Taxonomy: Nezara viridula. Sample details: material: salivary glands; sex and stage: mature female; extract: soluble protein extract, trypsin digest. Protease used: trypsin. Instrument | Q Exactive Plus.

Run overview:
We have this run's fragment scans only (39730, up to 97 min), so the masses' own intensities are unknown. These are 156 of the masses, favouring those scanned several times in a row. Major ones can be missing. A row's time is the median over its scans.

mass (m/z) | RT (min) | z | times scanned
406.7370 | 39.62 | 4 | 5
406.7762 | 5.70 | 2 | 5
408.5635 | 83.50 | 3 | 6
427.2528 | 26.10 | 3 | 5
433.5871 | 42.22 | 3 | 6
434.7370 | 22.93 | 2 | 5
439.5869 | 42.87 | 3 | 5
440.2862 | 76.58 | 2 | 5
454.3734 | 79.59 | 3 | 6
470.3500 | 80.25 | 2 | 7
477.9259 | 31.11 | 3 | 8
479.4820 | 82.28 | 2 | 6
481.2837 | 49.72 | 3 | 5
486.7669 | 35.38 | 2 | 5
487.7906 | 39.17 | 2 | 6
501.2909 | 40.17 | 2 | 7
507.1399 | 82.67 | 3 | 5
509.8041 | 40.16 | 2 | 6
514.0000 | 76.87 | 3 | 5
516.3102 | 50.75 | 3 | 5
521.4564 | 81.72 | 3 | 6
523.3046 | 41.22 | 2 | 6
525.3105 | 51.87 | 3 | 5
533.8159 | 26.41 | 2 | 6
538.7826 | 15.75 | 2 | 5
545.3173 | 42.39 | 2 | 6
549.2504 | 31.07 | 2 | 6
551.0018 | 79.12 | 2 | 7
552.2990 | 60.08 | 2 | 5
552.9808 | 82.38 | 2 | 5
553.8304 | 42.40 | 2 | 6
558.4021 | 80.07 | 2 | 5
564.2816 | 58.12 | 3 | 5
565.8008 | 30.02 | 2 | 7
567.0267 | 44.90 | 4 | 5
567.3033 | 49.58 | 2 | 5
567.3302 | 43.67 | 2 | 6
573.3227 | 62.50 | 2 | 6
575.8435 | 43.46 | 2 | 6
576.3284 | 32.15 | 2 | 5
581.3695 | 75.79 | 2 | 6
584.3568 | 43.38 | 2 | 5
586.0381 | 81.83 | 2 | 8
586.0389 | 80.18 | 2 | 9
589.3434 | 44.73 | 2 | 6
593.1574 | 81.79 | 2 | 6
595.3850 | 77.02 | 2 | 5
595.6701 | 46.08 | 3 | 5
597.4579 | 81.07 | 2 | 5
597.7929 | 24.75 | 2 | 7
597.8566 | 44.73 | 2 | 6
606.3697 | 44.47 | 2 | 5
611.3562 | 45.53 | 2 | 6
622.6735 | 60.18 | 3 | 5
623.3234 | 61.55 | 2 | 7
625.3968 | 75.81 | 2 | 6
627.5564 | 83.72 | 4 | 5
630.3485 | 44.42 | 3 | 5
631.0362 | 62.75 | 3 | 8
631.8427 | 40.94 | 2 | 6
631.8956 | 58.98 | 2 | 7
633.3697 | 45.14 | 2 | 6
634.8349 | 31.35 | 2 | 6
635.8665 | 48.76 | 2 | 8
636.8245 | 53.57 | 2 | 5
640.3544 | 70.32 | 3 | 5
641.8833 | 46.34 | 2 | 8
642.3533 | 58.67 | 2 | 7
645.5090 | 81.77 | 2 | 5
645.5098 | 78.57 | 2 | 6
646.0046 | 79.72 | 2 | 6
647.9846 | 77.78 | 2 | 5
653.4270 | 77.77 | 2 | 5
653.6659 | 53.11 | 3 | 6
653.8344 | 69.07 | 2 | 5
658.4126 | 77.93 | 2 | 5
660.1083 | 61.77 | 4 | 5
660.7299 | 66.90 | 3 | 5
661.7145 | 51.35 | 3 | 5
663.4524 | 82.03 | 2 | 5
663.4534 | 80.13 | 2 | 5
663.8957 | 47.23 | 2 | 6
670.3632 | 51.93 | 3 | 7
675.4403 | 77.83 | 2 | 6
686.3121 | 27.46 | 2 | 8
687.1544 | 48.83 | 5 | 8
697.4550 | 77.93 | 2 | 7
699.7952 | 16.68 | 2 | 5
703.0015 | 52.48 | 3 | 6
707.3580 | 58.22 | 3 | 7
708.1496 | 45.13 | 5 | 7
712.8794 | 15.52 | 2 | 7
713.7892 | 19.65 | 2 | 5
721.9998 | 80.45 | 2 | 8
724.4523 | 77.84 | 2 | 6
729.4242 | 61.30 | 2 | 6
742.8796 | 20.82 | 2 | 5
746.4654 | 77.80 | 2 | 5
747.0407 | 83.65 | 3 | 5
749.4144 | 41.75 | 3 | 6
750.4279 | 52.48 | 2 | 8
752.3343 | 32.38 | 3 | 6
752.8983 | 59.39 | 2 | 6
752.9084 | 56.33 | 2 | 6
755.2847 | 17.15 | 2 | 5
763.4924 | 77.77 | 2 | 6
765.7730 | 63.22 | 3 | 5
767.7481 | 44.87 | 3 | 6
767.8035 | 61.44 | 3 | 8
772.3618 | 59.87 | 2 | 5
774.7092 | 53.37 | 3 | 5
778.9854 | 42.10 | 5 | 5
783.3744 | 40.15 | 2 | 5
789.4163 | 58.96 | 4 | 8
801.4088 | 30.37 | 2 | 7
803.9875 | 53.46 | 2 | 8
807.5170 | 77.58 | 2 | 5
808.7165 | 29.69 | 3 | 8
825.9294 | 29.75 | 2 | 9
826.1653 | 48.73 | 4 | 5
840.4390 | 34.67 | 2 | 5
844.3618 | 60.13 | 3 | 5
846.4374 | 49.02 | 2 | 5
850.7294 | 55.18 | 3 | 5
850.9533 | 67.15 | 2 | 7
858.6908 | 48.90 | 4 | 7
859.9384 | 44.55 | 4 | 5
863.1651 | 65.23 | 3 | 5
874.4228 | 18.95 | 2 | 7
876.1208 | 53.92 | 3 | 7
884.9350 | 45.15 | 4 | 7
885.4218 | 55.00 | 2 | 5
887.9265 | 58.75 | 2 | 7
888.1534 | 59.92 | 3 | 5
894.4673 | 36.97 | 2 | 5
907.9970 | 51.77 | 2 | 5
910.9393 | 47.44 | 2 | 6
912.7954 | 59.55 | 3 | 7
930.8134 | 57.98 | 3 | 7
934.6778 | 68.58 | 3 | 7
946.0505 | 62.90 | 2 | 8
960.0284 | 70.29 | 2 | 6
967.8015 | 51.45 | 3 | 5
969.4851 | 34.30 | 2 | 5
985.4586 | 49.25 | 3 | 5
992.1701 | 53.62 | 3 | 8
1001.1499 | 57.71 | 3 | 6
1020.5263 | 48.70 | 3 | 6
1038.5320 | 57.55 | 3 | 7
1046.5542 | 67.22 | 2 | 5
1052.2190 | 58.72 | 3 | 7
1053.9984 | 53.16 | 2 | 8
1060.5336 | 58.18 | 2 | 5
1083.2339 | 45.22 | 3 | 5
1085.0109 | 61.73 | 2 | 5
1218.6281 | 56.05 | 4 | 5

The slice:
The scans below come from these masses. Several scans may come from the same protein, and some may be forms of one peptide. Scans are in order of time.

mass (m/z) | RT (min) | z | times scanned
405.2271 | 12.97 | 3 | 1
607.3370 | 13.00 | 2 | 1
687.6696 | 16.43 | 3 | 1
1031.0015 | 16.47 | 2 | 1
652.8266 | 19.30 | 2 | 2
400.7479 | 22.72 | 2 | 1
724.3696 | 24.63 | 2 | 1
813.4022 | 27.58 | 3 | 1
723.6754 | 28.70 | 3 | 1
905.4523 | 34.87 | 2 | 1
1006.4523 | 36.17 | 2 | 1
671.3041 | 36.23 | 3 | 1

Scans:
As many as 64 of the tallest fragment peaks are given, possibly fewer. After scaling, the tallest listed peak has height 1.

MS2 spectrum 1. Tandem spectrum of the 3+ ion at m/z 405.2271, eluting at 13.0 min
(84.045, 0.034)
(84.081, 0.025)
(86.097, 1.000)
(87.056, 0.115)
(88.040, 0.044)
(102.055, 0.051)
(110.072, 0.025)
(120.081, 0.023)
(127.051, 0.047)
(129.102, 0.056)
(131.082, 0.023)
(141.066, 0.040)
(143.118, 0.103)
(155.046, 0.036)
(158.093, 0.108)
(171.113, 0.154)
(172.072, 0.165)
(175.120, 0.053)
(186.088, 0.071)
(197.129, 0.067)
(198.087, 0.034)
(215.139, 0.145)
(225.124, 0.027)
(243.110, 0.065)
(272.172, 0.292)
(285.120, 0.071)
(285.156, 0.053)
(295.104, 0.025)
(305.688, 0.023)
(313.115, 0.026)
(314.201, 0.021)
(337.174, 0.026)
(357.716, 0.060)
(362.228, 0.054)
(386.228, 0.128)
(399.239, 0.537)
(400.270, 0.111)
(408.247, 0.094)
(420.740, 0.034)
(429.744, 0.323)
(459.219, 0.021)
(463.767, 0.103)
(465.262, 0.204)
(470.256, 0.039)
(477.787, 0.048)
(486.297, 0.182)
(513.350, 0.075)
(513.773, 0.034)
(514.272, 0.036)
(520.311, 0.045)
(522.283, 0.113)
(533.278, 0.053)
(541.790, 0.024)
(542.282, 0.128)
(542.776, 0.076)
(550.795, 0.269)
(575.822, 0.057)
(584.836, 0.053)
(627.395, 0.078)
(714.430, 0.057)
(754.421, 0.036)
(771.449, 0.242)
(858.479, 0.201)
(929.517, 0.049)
Fragment annotation:
* 175.12 = y1 +R
* 272.17 = y2 +P
* 400.27 = y3 +K
* 513.35 = y4 +L
* 627.40 = y5 +N
* 314.20 = y5^2
* 714.43 = y6 +S
* 357.72 = y6^2
* 771.45 = y7 +G
* 386.23 = y7^2
* 858.48 = y8 +S
* 429.74 = y8^2
* 929.52 = y9 +A
* 465.26 = y9^2
* 522.28 = y10^2 +N
* 550.80 = y11^2 +G
* 171.11 = b2 +LG
* 285.16 = b3 +N
* 158.09 = y1-NH3
* 305.69 = y5-NH3^2
* 754.42 = y7-NH3
* 420.74 = y8-H2O^2
* 513.77 = y10-NH3^2
* 541.79 = y11-H2O^2
* 542.28 = y11-NH3^2
* 143.12 = a2
* 172.07 = int(GN)
* 186.09 = int(NA)
* 243.11 = int(GNA)
* 84.08 = imm. K-NH3
* 86.10 = imm. L/I
* 87.06 = imm. N
* 514.27 = y10-NH3^2 M+1
Matches:
1) LGNASGSNLKPR (0.99)

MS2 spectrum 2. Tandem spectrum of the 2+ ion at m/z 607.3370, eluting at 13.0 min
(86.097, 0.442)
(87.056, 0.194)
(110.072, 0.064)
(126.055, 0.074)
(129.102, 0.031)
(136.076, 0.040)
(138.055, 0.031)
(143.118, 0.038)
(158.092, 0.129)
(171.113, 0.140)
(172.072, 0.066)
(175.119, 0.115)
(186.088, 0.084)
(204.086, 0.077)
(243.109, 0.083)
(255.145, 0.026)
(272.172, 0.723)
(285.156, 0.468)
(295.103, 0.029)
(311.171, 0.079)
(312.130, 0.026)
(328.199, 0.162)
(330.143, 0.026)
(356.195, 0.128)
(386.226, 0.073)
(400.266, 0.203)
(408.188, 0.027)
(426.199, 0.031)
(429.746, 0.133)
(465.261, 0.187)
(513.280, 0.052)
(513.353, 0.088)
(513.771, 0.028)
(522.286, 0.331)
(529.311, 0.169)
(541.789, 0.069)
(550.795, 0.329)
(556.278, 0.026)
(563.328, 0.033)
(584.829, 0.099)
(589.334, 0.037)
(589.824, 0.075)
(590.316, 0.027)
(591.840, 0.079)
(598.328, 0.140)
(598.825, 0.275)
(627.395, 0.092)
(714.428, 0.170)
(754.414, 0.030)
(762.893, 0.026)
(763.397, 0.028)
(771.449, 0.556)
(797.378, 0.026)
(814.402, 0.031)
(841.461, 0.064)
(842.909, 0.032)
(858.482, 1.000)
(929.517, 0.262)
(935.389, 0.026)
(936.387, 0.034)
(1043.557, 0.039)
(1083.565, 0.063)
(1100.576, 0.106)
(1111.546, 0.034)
The same neutral mass as scan 1, at another charge and at about the same time. Recurring here: scan 1's y7, y7^2, y8, y8^2, y9, y9^2, y10^2 and y11^2.
Fragment annotation:
* 175.12 = y1 +R
* 272.17 = y2 +P
* 400.27 = y3 +K
* 513.35 = y4 +L
* 627.40 = y5 +N
* 714.43 = y6 +S
* 771.45 = y7 +G
* 386.23 = y7^2
* 858.48 = y8 +S
* 429.75 = y8^2
* 929.52 = y9 +A
* 465.26 = y9^2
* 1043.56 = y10 +N
* 522.29 = y10^2
* 1100.58 = y11 +G
* 550.80 = y11^2
* 171.11 = b2 +LG
* 285.16 = b3 +N
* 356.20 = b4 +A
* 814.40 = b9
* 158.09 = y1-NH3
* 255.15 = y2-NH3
* 754.41 = y7-NH3
* 841.46 = y8-NH3
* 513.28 = y10-H2O^2
* 513.77 = y10-NH3^2
* 1083.57 = y11-NH3
* 541.79 = y11-H2O^2
* 426.20 = b5-NH3
* 797.38 = b9-NH3
* 143.12 = a2
* 328.20 = a4
* 598.33 = p-H2O^2
* 598.83 = p-NH3^2
* 172.07 = int(GN)
* 186.09 = int(NA)
* 243.11 = int(GNA)
* 330.14 = int(GNAS)
* 86.10 = imm. L/I
* 87.06 = imm. N
Matches:
1) LGNASGSNLKPR (0.99)

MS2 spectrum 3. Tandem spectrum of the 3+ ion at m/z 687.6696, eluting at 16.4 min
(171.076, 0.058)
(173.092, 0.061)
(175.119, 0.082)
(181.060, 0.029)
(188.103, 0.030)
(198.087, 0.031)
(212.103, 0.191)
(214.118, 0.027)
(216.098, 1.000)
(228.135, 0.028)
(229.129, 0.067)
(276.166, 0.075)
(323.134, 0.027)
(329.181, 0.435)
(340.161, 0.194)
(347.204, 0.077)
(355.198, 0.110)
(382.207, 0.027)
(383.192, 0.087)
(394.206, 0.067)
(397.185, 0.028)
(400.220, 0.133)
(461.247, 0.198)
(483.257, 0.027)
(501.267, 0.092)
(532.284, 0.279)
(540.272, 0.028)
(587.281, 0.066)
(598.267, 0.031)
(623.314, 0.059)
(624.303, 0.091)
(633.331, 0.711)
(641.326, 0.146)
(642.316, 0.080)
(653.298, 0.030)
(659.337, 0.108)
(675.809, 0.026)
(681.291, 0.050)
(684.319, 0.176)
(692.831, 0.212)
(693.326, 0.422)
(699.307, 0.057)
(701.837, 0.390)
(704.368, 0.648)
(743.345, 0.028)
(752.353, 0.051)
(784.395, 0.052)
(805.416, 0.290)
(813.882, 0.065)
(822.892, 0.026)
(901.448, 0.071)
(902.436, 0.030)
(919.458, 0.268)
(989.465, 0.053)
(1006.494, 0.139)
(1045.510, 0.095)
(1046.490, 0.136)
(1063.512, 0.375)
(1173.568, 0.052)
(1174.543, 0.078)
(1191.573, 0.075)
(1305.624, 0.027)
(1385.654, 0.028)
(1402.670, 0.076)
Fragment annotation:
* 175.12 = y1 +R
* 276.17 = y2 +T
* 347.20 = y3 +A
* 461.25 = y4 +N
* 532.28 = y5 +A
* 633.33 = y6 +T
* 704.37 = y7 +A
* 805.42 = y8 +T
* 919.46 = y9 +N
* 1006.49 = y10 +S
* 1063.51 = y11 +G
* 1191.57 = y12 +Q
* 1305.62 = y13 +N
* 1402.67 = y14 +P
* 701.84 = y14^2
* 752.35 = y15^2 +T
* 216.10 = b2 +TN
* 329.18 = b3 +L
* 400.22 = b4 +A
* 501.27 = b5 +T
* 659.34 = b7 +GT
* 394.21 = y8-H2O^2
* 901.45 = y9-H2O
* 902.44 = y9-NH3
* 989.47 = y10-NH3
* 1045.51 = y11-H2O
* 1046.49 = y11-NH3
* 1173.57 = y12-H2O
* 1174.54 = y12-NH3
* 587.28 = y12-H2O^2
* 1385.65 = y14-NH3
* 692.83 = y14-H2O^2
* 693.33 = y14-NH3^2
* 198.09 = b2-H2O
* 382.21 = b4-H2O
* 383.19 = b4-NH3
* 483.26 = b5-H2O
* 540.27 = b6-H2O
* 641.33 = b7-H2O
* 642.32 = b7-NH3
* 188.10 = a2
* 173.09 = int(AT)
* 212.10 = int(PN)
* 228.14 = int(NL)
* 340.16 = int(PNQ)
* 397.19 = int(PNQG)
Matches:
1) TNLATGTPNQGSNTATANATR (0.99)

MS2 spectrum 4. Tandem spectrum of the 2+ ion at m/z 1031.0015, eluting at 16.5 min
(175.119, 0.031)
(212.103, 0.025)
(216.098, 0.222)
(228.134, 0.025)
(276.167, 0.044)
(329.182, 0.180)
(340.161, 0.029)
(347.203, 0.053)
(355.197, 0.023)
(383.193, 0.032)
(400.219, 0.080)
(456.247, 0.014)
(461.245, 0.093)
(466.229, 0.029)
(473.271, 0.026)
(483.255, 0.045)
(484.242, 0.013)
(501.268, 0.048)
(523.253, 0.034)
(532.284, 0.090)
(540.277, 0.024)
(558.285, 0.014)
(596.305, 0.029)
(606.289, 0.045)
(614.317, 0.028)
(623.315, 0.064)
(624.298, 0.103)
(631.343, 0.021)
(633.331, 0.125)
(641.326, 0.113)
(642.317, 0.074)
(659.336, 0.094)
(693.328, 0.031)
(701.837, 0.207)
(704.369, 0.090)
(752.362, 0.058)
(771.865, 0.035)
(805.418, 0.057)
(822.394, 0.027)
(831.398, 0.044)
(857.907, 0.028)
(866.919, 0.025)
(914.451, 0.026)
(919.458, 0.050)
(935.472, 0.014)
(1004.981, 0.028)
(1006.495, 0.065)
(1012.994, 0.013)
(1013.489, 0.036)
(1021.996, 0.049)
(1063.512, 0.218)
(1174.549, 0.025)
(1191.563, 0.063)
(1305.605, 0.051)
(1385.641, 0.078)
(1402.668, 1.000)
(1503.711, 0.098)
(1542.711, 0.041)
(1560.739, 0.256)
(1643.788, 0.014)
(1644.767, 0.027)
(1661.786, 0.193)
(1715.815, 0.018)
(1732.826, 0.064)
Same neutral mass as scan 3, at another charge and at about the same time. Recurring here: that scan's y9, y10, y11, y12, y13, y14, y14^2 and y15^2.
Fragment annotation:
* 175.12 = y1 +R
* 276.17 = y2 +T
* 347.20 = y3 +A
* 461.25 = y4 +N
* 532.28 = y5 +A
* 633.33 = y6 +T
* 704.37 = y7 +A
* 805.42 = y8 +T
* 919.46 = y9 +N
* 1006.50 = y10 +S
* 1063.51 = y11 +G
* 1191.56 = y12 +Q
* 1305.61 = y13 +N
* 1402.67 = y14 +P
* 701.84 = y14^2
* 1503.71 = y15 +T
* 752.36 = y15^2
* 1560.74 = y16 +G
* 1661.79 = y17 +T
* 831.40 = y17^2
* 1732.83 = y18 +A
* 866.92 = y18^2
* 216.10 = b2 +TN
* 329.18 = b3 +L
* 400.22 = b4 +A
* 501.27 = b5 +T
* 558.29 = b6 +G
* 659.34 = b7 +T
* 523.25 = y11-H2O^2
* 1174.55 = y12-NH3
* 1385.64 = y14-NH3
* 693.33 = y14-NH3^2
* 1542.71 = y16-H2O
* 771.87 = y16-H2O^2
* 1643.79 = y17-H2O
* 1644.77 = y17-NH3
* 822.39 = y17-H2O^2
* 857.91 = y18-H2O^2
* 914.45 = y19-H2O^2
* 383.19 = b4-NH3
* 483.26 = b5-H2O
* 484.24 = b5-NH3
* 540.28 = b6-H2O
* 641.33 = b7-H2O
* 642.32 = b7-NH3
* 473.27 = a5
* 631.34 = a7
* 1022.00 = p-H2O^2
* 212.10 = int(PN)
* 228.13 = int(NL)
* 340.16 = int(PNQ)
Matches:
1) TNLATGTPNQGSNTATANATR (0.99)

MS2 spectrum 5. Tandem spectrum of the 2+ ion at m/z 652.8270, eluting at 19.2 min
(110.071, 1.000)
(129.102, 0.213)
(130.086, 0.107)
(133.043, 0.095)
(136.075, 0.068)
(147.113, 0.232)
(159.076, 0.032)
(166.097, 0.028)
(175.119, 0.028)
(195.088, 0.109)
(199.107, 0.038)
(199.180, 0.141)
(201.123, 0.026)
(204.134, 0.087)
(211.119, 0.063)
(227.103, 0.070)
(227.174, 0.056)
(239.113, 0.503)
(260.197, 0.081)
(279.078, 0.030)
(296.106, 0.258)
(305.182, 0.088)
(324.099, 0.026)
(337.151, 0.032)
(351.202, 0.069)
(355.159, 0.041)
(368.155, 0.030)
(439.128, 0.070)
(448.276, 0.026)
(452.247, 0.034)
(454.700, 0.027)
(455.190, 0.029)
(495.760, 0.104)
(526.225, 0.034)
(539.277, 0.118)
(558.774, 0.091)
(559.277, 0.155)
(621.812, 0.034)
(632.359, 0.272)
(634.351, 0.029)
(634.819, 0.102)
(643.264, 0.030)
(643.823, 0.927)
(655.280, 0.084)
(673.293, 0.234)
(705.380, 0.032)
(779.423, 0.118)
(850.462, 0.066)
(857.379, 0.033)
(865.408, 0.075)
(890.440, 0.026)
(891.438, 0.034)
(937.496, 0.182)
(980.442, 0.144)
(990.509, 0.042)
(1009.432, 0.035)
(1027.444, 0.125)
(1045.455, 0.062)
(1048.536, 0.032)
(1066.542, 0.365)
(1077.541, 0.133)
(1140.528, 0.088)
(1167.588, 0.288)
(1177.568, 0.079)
Fragment annotation:
* 147.11 = y1 +K
* 260.20 = y2 +I
* 448.28 = y4 +ST
* 632.36 = y6 +PS
* 779.42 = y7 +F
* 850.46 = y8 +A
* 937.50 = y9 +S
* 1066.54 = y10 +E
* 1167.59 = y11 +T
* 239.11 = b2 +HT
* 368.16 = b3 +E
* 455.19 = b4 +S
* 526.23 = b5 +A
* 673.29 = b6 +F
* 337.15 = b6^2
* 857.38 = b8 +PS
* 1045.46 = b10 +ST
* 129.10 = y1-H2O
* 130.09 = y1-NH3
* 1048.54 = y10-H2O
* 655.28 = b6-H2O
* 1027.44 = b10-H2O
* 1140.53 = b11-H2O
* 211.12 = a2
* 643.82 = p-H2O^2
* 159.08 = int(SA)
* 110.07 = imm. H
Matches:
1) HTESAFPSSTIK (0.99)

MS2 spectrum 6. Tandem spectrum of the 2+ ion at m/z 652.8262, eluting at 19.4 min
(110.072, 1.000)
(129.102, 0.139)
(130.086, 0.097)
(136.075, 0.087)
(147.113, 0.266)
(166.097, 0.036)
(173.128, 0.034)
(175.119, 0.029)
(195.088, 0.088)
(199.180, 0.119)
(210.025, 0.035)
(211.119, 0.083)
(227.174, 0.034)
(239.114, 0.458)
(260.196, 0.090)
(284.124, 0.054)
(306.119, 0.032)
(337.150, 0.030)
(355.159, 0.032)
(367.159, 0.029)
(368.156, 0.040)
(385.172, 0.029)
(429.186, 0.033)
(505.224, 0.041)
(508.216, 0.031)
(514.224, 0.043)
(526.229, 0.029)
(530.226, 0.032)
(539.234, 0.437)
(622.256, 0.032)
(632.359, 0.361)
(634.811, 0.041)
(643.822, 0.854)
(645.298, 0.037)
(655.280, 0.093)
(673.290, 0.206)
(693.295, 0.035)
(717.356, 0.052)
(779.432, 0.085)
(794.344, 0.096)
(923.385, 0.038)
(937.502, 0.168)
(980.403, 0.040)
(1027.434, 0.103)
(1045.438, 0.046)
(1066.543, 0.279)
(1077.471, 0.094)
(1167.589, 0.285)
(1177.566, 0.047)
The same precursor as scan 5 and at about the same time. Shared peaks include that scan's b6^2, y1, y2, y6, y7, y9, y10 and y11.
Fragment annotation:
* 147.11 = y1 +K
* 260.20 = y2 +I
* 632.36 = y6
* 779.43 = y7 +F
* 937.50 = y9 +SA
* 1066.54 = y10 +E
* 1167.59 = y11 +T
* 239.11 = b2 +HT
* 368.16 = b3 +E
* 526.23 = b5 +SA
* 673.29 = b6 +F
* 337.15 = b6^2
* 429.19 = b8^2 +PS
* 129.10 = y1-H2O
* 130.09 = y1-NH3
* 508.22 = b5-H2O
* 655.28 = b6-H2O
* 1027.43 = b10-H2O
* 514.22 = b10-H2O^2
* 211.12 = a2
* 645.30 = a6
* 643.82 = p-H2O^2
* 110.07 = imm. H
Matches:
1) HTESAFPSSTIK (0.99)

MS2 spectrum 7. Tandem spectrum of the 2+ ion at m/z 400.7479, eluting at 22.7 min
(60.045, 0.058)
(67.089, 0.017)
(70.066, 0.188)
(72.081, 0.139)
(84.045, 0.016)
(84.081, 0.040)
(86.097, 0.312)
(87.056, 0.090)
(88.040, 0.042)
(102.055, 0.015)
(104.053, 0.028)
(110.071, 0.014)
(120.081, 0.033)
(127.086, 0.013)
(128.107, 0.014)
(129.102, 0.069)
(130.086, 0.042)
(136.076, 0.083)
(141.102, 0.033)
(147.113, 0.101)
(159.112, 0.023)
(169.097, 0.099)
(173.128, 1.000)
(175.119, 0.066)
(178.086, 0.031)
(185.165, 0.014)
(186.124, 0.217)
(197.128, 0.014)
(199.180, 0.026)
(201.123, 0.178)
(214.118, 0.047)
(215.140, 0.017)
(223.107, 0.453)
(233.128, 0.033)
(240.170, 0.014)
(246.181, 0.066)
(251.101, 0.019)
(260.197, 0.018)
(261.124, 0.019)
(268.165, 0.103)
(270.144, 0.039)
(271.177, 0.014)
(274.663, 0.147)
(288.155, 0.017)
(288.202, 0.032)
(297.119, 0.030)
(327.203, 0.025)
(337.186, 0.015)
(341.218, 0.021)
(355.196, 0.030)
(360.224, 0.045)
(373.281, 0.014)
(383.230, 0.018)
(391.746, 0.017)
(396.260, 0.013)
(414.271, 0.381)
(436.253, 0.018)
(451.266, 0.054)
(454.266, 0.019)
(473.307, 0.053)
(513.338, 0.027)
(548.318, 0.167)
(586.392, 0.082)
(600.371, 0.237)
Fragment annotation:
* 147.11 = y1 +K
* 246.18 = y2 +V
* 414.27 = y4 +PA
* 513.34 = y5 +V
* 600.37 = y6 +S
* 201.12 = b2 +SL
* 288.16 = b3 +S
* 129.10 = y1-H2O
* 130.09 = y1-NH3
* 396.26 = y4-H2O
* 270.14 = b3-H2O
* 60.05 = a1
* 173.13 = a2
* 391.75 = p-H2O^2
* 141.10 = int(PA-CO)
* 169.10 = int(PA)
* 197.13 = int(VP)
* 268.17 = int(VPA)
* 355.20 = int(SVPA)
* 70.07 = imm. P
* 72.08 = imm. V
* 84.08 = imm. K-NH3
* 86.10 = imm. L/I
Matches:
1) SLSVPAVK (0.99)

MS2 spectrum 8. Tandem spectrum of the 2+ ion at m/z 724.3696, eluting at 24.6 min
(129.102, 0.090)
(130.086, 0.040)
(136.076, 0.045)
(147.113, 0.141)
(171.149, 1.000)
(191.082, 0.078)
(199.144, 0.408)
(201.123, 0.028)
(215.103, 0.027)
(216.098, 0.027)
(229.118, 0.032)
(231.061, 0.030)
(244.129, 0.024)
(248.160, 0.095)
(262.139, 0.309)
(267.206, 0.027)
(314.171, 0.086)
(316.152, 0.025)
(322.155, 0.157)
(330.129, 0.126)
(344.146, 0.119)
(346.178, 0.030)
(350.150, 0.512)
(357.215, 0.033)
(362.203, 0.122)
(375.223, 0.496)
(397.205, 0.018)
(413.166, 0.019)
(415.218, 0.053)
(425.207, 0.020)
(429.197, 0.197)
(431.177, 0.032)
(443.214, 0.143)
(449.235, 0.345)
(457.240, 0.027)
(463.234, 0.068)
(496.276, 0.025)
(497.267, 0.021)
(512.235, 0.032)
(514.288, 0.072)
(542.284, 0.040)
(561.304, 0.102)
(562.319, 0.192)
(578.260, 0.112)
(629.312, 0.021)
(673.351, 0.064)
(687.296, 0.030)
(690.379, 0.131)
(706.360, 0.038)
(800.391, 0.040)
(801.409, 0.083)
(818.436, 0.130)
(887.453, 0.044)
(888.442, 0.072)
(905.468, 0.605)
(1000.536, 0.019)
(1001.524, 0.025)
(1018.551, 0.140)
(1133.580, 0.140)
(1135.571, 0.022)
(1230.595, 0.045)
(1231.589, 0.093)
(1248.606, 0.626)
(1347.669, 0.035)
Fragment annotation:
* 147.11 = y1 +K
* 248.16 = y2 +T
* 362.20 = y3 +N
* 449.24 = y4 +S
* 562.32 = y5 +L
* 690.38 = y6 +Q
* 818.44 = y7 +Q
* 905.47 = y8 +S
* 1018.55 = y9 +L
* 1133.58 = y10 +D
* 1248.61 = y11 +D
* 1347.67 = y12 +V
* 199.14 = b2 +VV
* 314.17 = b3 +D
* 429.20 = b4 +D
* 542.28 = b5 +L
* 629.31 = b6 +S
* 129.10 = y1-H2O
* 130.09 = y1-NH3
* 673.35 = y6-NH3
* 801.41 = y7-NH3
* 887.45 = y8-H2O
* 888.44 = y8-NH3
* 1000.54 = y9-H2O
* 1001.52 = y9-NH3
* 1230.60 = y11-H2O
* 1231.59 = y11-NH3
* 171.15 = a2
* 514.29 = a5
* 201.12 = int(LS)
* 215.10 = int(VD)
* 216.10 = int(SQ)
* 229.12 = int(DL)
* 231.06 = int(DD)
* 316.15 = int(DLS)
* 330.13 = int(VDD)
* 344.15 = int(DDL)
* 431.18 = int(DDLS)
* 443.21 = int(VDDL)
* 457.24 = int(LSQQ)
Matches:
1) VVDDLSQQLSNTK via the M+1 peak (0.90)

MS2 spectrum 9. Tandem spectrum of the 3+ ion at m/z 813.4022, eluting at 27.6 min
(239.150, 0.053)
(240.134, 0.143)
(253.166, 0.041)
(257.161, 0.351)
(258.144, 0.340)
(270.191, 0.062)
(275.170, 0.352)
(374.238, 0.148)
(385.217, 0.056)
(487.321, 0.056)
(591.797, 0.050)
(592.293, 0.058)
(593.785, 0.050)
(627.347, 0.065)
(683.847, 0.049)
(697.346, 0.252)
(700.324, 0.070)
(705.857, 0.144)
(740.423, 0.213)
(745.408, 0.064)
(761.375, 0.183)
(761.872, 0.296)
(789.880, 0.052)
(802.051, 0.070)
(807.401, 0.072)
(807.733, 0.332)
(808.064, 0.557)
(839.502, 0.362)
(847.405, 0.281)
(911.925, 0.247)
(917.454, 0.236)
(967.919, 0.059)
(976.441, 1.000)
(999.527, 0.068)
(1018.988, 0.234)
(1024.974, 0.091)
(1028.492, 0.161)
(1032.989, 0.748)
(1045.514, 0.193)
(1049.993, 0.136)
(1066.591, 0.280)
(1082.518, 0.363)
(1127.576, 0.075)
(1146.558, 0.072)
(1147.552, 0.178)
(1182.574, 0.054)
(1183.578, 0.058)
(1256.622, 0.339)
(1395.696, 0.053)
Fragment annotation:
* 275.17 = y2 +QK
* 374.24 = y3 +V
* 487.32 = y4 +L
* 745.41 = y6 +EE
* 917.45 = y8 +GD
* 1045.51 = y9 +Q
* 1182.57 = y10 +H
* 591.80 = y10^2
* 270.19 = b2 +LR
* 385.22 = b3 +D
* 627.35 = b5 +IE
* 740.42 = b6 +L
* 839.50 = b7 +V
* 999.53 = b8 +C(cam)
* 1127.58 = b9 +Q
* 1256.62 = b10 +E
* 697.35 = b11^2 +H
* 761.38 = b12^2 +Q
* 789.88 = b13^2 +G
* 847.41 = b14^2 +D
* 911.93 = b15^2 +E
* 976.44 = b16^2 +E
* 1032.99 = b17^2 +L
* 1082.52 = b18^2 +V
* 1146.56 = b19^2 +Q
* 257.16 = y2-H2O
* 258.14 = y2-NH3
* 1028.49 = y9-NH3
* 1018.99 = y17-NH3^2
* 253.17 = b2-NH3
* 967.92 = b16-NH3^2
* 807.40 = p-H2O^3
* 807.73 = p-NH3^3
* 761.87 = b12^2 M+1
* 808.06 = p-NH3^3 M+1
* 1183.58 = y10 M+1
Matches:
1) LRDIELVC(cam)QEHQGDEELVQK (0.99)

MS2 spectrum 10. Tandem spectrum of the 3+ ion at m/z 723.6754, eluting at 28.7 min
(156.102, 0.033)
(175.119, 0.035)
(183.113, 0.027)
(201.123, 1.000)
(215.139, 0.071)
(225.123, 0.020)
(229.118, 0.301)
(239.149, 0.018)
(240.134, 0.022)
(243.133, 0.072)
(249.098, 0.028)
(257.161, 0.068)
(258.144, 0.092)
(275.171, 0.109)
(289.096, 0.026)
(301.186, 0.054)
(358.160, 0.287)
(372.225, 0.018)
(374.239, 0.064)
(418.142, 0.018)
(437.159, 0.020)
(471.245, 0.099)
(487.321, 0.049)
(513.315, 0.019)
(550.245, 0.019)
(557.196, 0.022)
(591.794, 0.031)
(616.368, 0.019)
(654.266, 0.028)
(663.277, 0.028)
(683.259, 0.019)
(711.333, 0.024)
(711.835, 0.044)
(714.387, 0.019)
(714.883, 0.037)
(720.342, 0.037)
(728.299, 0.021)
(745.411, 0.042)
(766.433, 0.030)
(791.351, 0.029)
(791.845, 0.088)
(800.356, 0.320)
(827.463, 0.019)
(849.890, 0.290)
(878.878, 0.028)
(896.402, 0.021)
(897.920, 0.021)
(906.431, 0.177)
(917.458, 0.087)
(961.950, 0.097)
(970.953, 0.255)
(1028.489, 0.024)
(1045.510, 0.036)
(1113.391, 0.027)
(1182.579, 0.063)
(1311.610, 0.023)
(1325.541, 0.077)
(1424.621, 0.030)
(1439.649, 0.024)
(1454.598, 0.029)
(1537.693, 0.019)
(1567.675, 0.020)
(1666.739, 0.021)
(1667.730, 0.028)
Relative to scan 9, the neutral mass is about 269.18 Da lighter. The peaks in common include scan 9's y2, y3, y4, y6, y8, y9, y10 and y10^2. Shifted by that mass: that scan's b5 to 358.16 (b3 here), b6 to 471.25 (b4 here).
Fragment annotation:
* 275.17 = y2 +QK
* 374.24 = y3 +V
* 487.32 = y4 +L
* 616.37 = y5 +E
* 745.41 = y6 +E
* 917.46 = y8 +GD
* 1045.51 = y9 +Q
* 1182.58 = y10 +H
* 591.79 = y10^2
* 1311.61 = y11 +E
* 720.34 = y12^2 +Q
* 800.36 = y13^2 +C(cam)
* 849.89 = y14^2 +V
* 906.43 = y15^2 +L
* 970.95 = y16^2 +E
* 229.12 = b2 +DI
* 358.16 = b3 +E
* 471.25 = b4 +L
* 1424.62 = b12
* 257.16 = y2-H2O
* 258.14 = y2-NH3
* 1028.49 = y9-NH3
* 711.33 = y12-H2O^2
* 711.84 = y12-NH3^2
* 791.35 = y13-H2O^2
* 791.85 = y13-NH3^2
* 897.92 = y15-NH3^2
* 961.95 = y16-H2O^2
* 201.12 = a2
* 215.14 = int(IE-CO)
* 225.12 = int(IE-H2O)
* 243.13 = int(IE)
* 289.10 = int(C(cam)Q)
* 418.14 = int(C(cam)QE)
Matches:
1) DIELVC(cam)QEHQGDEELVQK (0.99)

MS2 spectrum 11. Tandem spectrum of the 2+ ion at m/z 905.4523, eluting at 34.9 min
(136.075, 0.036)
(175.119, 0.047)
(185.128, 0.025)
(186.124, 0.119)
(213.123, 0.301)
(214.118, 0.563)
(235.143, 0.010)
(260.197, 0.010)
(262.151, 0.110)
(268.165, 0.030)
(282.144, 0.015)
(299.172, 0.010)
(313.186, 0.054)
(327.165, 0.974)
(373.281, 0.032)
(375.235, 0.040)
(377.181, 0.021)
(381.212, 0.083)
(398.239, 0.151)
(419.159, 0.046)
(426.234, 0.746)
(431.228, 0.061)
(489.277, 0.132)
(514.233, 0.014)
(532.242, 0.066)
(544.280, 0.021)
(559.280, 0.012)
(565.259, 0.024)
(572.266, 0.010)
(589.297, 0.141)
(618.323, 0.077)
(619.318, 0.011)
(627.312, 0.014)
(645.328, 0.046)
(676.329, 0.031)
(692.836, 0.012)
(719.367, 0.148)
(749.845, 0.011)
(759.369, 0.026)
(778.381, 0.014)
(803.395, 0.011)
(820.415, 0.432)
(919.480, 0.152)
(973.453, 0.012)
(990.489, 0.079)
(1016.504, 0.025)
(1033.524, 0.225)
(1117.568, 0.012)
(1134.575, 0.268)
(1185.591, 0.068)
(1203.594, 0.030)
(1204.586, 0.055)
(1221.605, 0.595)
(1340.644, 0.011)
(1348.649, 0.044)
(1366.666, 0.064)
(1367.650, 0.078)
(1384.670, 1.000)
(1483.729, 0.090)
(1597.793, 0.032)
Fragment annotation:
* 175.12 = y1 +R
* 262.15 = y2 +S
* 375.24 = y3 +L
* 489.28 = y4 +N
* 618.32 = y5 +E
* 719.37 = y6 +T
* 820.42 = y7 +T
* 919.48 = y8 +V
* 1033.52 = y9 +N
* 1134.58 = y10 +T
* 1221.61 = y11 +S
* 1384.67 = y12 +Y
* 692.84 = y12^2
* 1483.73 = y13 +V
* 1597.79 = y14 +N
* 213.12 = b2 +(ac)-AV
* 327.17 = b3 +N
* 426.23 = b4 +V
* 589.30 = b5 +Y
* 676.33 = b6 +S
* 990.49 = b9 +TNV
* 803.40 = y7-NH3
* 1016.50 = y9-NH3
* 559.28 = y10-NH3^2
* 1203.59 = y11-H2O
* 1204.59 = y11-NH3
* 1366.67 = y12-H2O
* 1367.65 = y12-NH3
* 572.27 = b5-NH3
* 759.37 = b7-H2O
* 973.45 = b9-NH3
* 185.13 = a2
* 299.17 = a3
* 398.24 = a4
* 186.12 = int(VN-CO)
* 214.12 = int(VN)
* 313.19 = int(VNV)
* 377.18 = int(NVY)
* 136.08 = imm. Y
Matches:
1) (ac)-AVNVYSTNVTTENLSR (0.99)

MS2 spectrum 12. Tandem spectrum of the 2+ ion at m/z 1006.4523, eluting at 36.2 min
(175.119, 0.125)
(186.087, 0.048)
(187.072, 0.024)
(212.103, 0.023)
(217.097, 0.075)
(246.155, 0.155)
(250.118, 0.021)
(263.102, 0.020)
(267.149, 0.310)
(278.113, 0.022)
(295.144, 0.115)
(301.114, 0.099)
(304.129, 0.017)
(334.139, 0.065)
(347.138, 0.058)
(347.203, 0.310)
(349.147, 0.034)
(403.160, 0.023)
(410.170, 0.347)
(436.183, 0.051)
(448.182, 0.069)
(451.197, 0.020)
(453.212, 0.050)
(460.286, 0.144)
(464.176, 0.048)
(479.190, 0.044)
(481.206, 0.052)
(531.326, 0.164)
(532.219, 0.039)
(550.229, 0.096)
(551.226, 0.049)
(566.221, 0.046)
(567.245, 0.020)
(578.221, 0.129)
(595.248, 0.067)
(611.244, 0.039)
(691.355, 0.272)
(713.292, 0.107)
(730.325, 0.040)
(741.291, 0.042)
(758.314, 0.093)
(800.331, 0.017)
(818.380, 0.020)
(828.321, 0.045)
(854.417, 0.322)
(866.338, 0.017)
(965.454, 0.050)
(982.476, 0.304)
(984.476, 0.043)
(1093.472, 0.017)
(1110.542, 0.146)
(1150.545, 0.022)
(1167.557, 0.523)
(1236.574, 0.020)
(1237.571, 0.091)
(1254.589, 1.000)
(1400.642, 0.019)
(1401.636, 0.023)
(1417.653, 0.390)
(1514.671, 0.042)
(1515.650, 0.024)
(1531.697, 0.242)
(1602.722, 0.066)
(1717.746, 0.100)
Fragment annotation:
* 175.12 = y1 +R
* 246.16 = y2 +A
* 347.20 = y3 +T
* 460.29 = y4 +L
* 531.33 = y5 +A
* 691.36 = y6 +C(cam)
* 854.42 = y7 +Y
* 982.48 = y8 +Q
* 1110.54 = y9 +Q
* 1167.56 = y10 +G
* 1254.59 = y11 +S
* 1417.65 = y12 +Y
* 1531.70 = y13 +N
* 1602.72 = y14 +A
* 1717.75 = y15 +D
* 295.14 = b2 +FF
* 410.17 = b3 +D
* 481.21 = b4 +A
* 595.25 = b5 +N
* 758.31 = b6 +Y
* 965.45 = y8-NH3
* 1236.57 = y11-H2O
* 1237.57 = y11-NH3
* 1514.67 = y13-NH3
* 578.22 = b5-NH3
* 741.29 = b6-NH3
* 828.32 = b7-NH3
* 267.15 = a2
* 453.21 = a4
* 186.09 = int(AN)
* 187.07 = int(DA)
* 250.12 = int(NY-CO)
* 263.10 = int(FD)
* 278.11 = int(NY)
* 301.11 = int(DAN)
* 334.14 = int(FDA)
* 436.18 = int(ANYS)
* 448.18 = int(FDAN)
* 464.18 = int(DANY)
Matches:
1) FFDANYSGQQYC(cam)ALTAR (0.99)

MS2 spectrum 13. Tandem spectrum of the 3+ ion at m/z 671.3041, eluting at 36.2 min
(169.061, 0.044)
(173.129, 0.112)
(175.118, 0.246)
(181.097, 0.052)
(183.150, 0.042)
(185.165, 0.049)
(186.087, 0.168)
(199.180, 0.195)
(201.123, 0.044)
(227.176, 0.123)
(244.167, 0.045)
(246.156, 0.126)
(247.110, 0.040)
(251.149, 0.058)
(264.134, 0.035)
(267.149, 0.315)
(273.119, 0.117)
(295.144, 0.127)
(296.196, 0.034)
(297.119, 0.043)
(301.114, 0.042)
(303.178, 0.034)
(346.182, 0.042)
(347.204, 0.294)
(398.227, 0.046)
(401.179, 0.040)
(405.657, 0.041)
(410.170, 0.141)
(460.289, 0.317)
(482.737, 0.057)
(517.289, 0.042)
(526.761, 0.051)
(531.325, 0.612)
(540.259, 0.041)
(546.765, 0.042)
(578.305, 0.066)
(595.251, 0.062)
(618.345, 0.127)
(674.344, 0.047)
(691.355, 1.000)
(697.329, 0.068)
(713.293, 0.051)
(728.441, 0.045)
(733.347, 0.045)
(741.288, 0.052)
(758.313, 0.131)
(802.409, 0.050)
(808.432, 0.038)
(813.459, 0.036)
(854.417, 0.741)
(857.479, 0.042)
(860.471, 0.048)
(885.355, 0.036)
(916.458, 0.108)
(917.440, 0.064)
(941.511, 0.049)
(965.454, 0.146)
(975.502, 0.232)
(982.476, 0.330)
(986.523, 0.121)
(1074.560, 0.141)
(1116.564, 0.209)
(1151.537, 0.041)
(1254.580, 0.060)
The same neutral mass as scan 12, in a different charge state and at about the same time. The peaks in common include that scan's y2, y3, y4, y5, y6, y7, y8 and y11.
Fragment annotation:
* 175.12 = y1 +R
* 246.16 = y2 +A
* 347.20 = y3 +T
* 460.29 = y4 +L
* 531.33 = y5 +A
* 691.36 = y6 +C(cam)
* 346.18 = y6^2
* 854.42 = y7 +Y
* 982.48 = y8 +Q
* 1254.58 = y11 +SGQ
* 295.14 = b2 +FF
* 410.17 = b3 +D
* 595.25 = b5 +AN
* 758.31 = b6 +Y
* 965.45 = y8-NH3
* 482.74 = y8-H2O^2
* 546.77 = y9-H2O^2
* 741.29 = b6-NH3
* 267.15 = a2
* 186.09 = int(AN)
* 273.12 = int(SGQ)
* 301.11 = int(DAN)
* 401.18 = int(SGQQ)
Matches:
1) FFDANYSGQQYC(cam)ALTAR (0.99)

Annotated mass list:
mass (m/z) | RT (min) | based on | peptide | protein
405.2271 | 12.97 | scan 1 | LGNASGSNLKPR | Microtubule-associated protein RP/EB family member 1 (A0A9P0E9W8)
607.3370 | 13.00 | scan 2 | LGNASGSNLKPR | Microtubule-associated protein RP/EB family member 1 (A0A9P0E9W8)
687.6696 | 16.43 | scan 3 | TNLATGTPNQGSNTATANATR | Microtubule-associated protein RP/EB family member 1 (A0A9P0E9W8)
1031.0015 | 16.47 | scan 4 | TNLATGTPNQGSNTATANATR | Microtubule-associated protein RP/EB family member 1 (A0A9P0E9W8)
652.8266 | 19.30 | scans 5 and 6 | HTESAFPSSTIK | Microtubule-associated protein RP/EB family member 1 (A0A9P0E9W8)
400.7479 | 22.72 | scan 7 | SLSVPAVK | Microtubule-associated protein RP/EB family member 1 (A0A9P0E9W8)
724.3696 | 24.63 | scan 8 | VVDDLSQQLSNTK via the M+1 peak | Microtubule-associated protein RP/EB family member 1 (A0A9P0E9W8)
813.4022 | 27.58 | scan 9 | LRDIELVC(cam)QEHQGDEELVQK | Microtubule-associated protein RP/EB family member 1 (A0A9P0E9W8)
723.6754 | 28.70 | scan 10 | DIELVC(cam)QEHQGDEELVQK | Microtubule-associated protein RP/EB family member 1 (A0A9P0E9W8)
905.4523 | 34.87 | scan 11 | (ac)-AVNVYSTNVTTENLSR | Microtubule-associated protein RP/EB family member 1 (A0A9P0E9W8)
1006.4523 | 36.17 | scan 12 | FFDANYSGQQYC(cam)ALTAR | Microtubule-associated protein RP/EB family member 1 (A0A9P0E9W8)
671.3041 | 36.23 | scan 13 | FFDANYSGQQYC(cam)ALTAR | Microtubule-associated protein RP/EB family member 1 (A0A9P0E9W8)

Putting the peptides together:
- Scans 1, 2, 3, 4, 5, 6, 7, 8, 9, 10, 11, 12 and 13: 9 peptides of Microtubule-associated protein RP/EB family member 1 (NEZAVI_LOCUS4175, A0A9P0E9W8). These scans cover residues 2-17, 114-130, 135-146, 154-161, 167-178, 192-212, 220-232 and 249-268 of its 297 residues.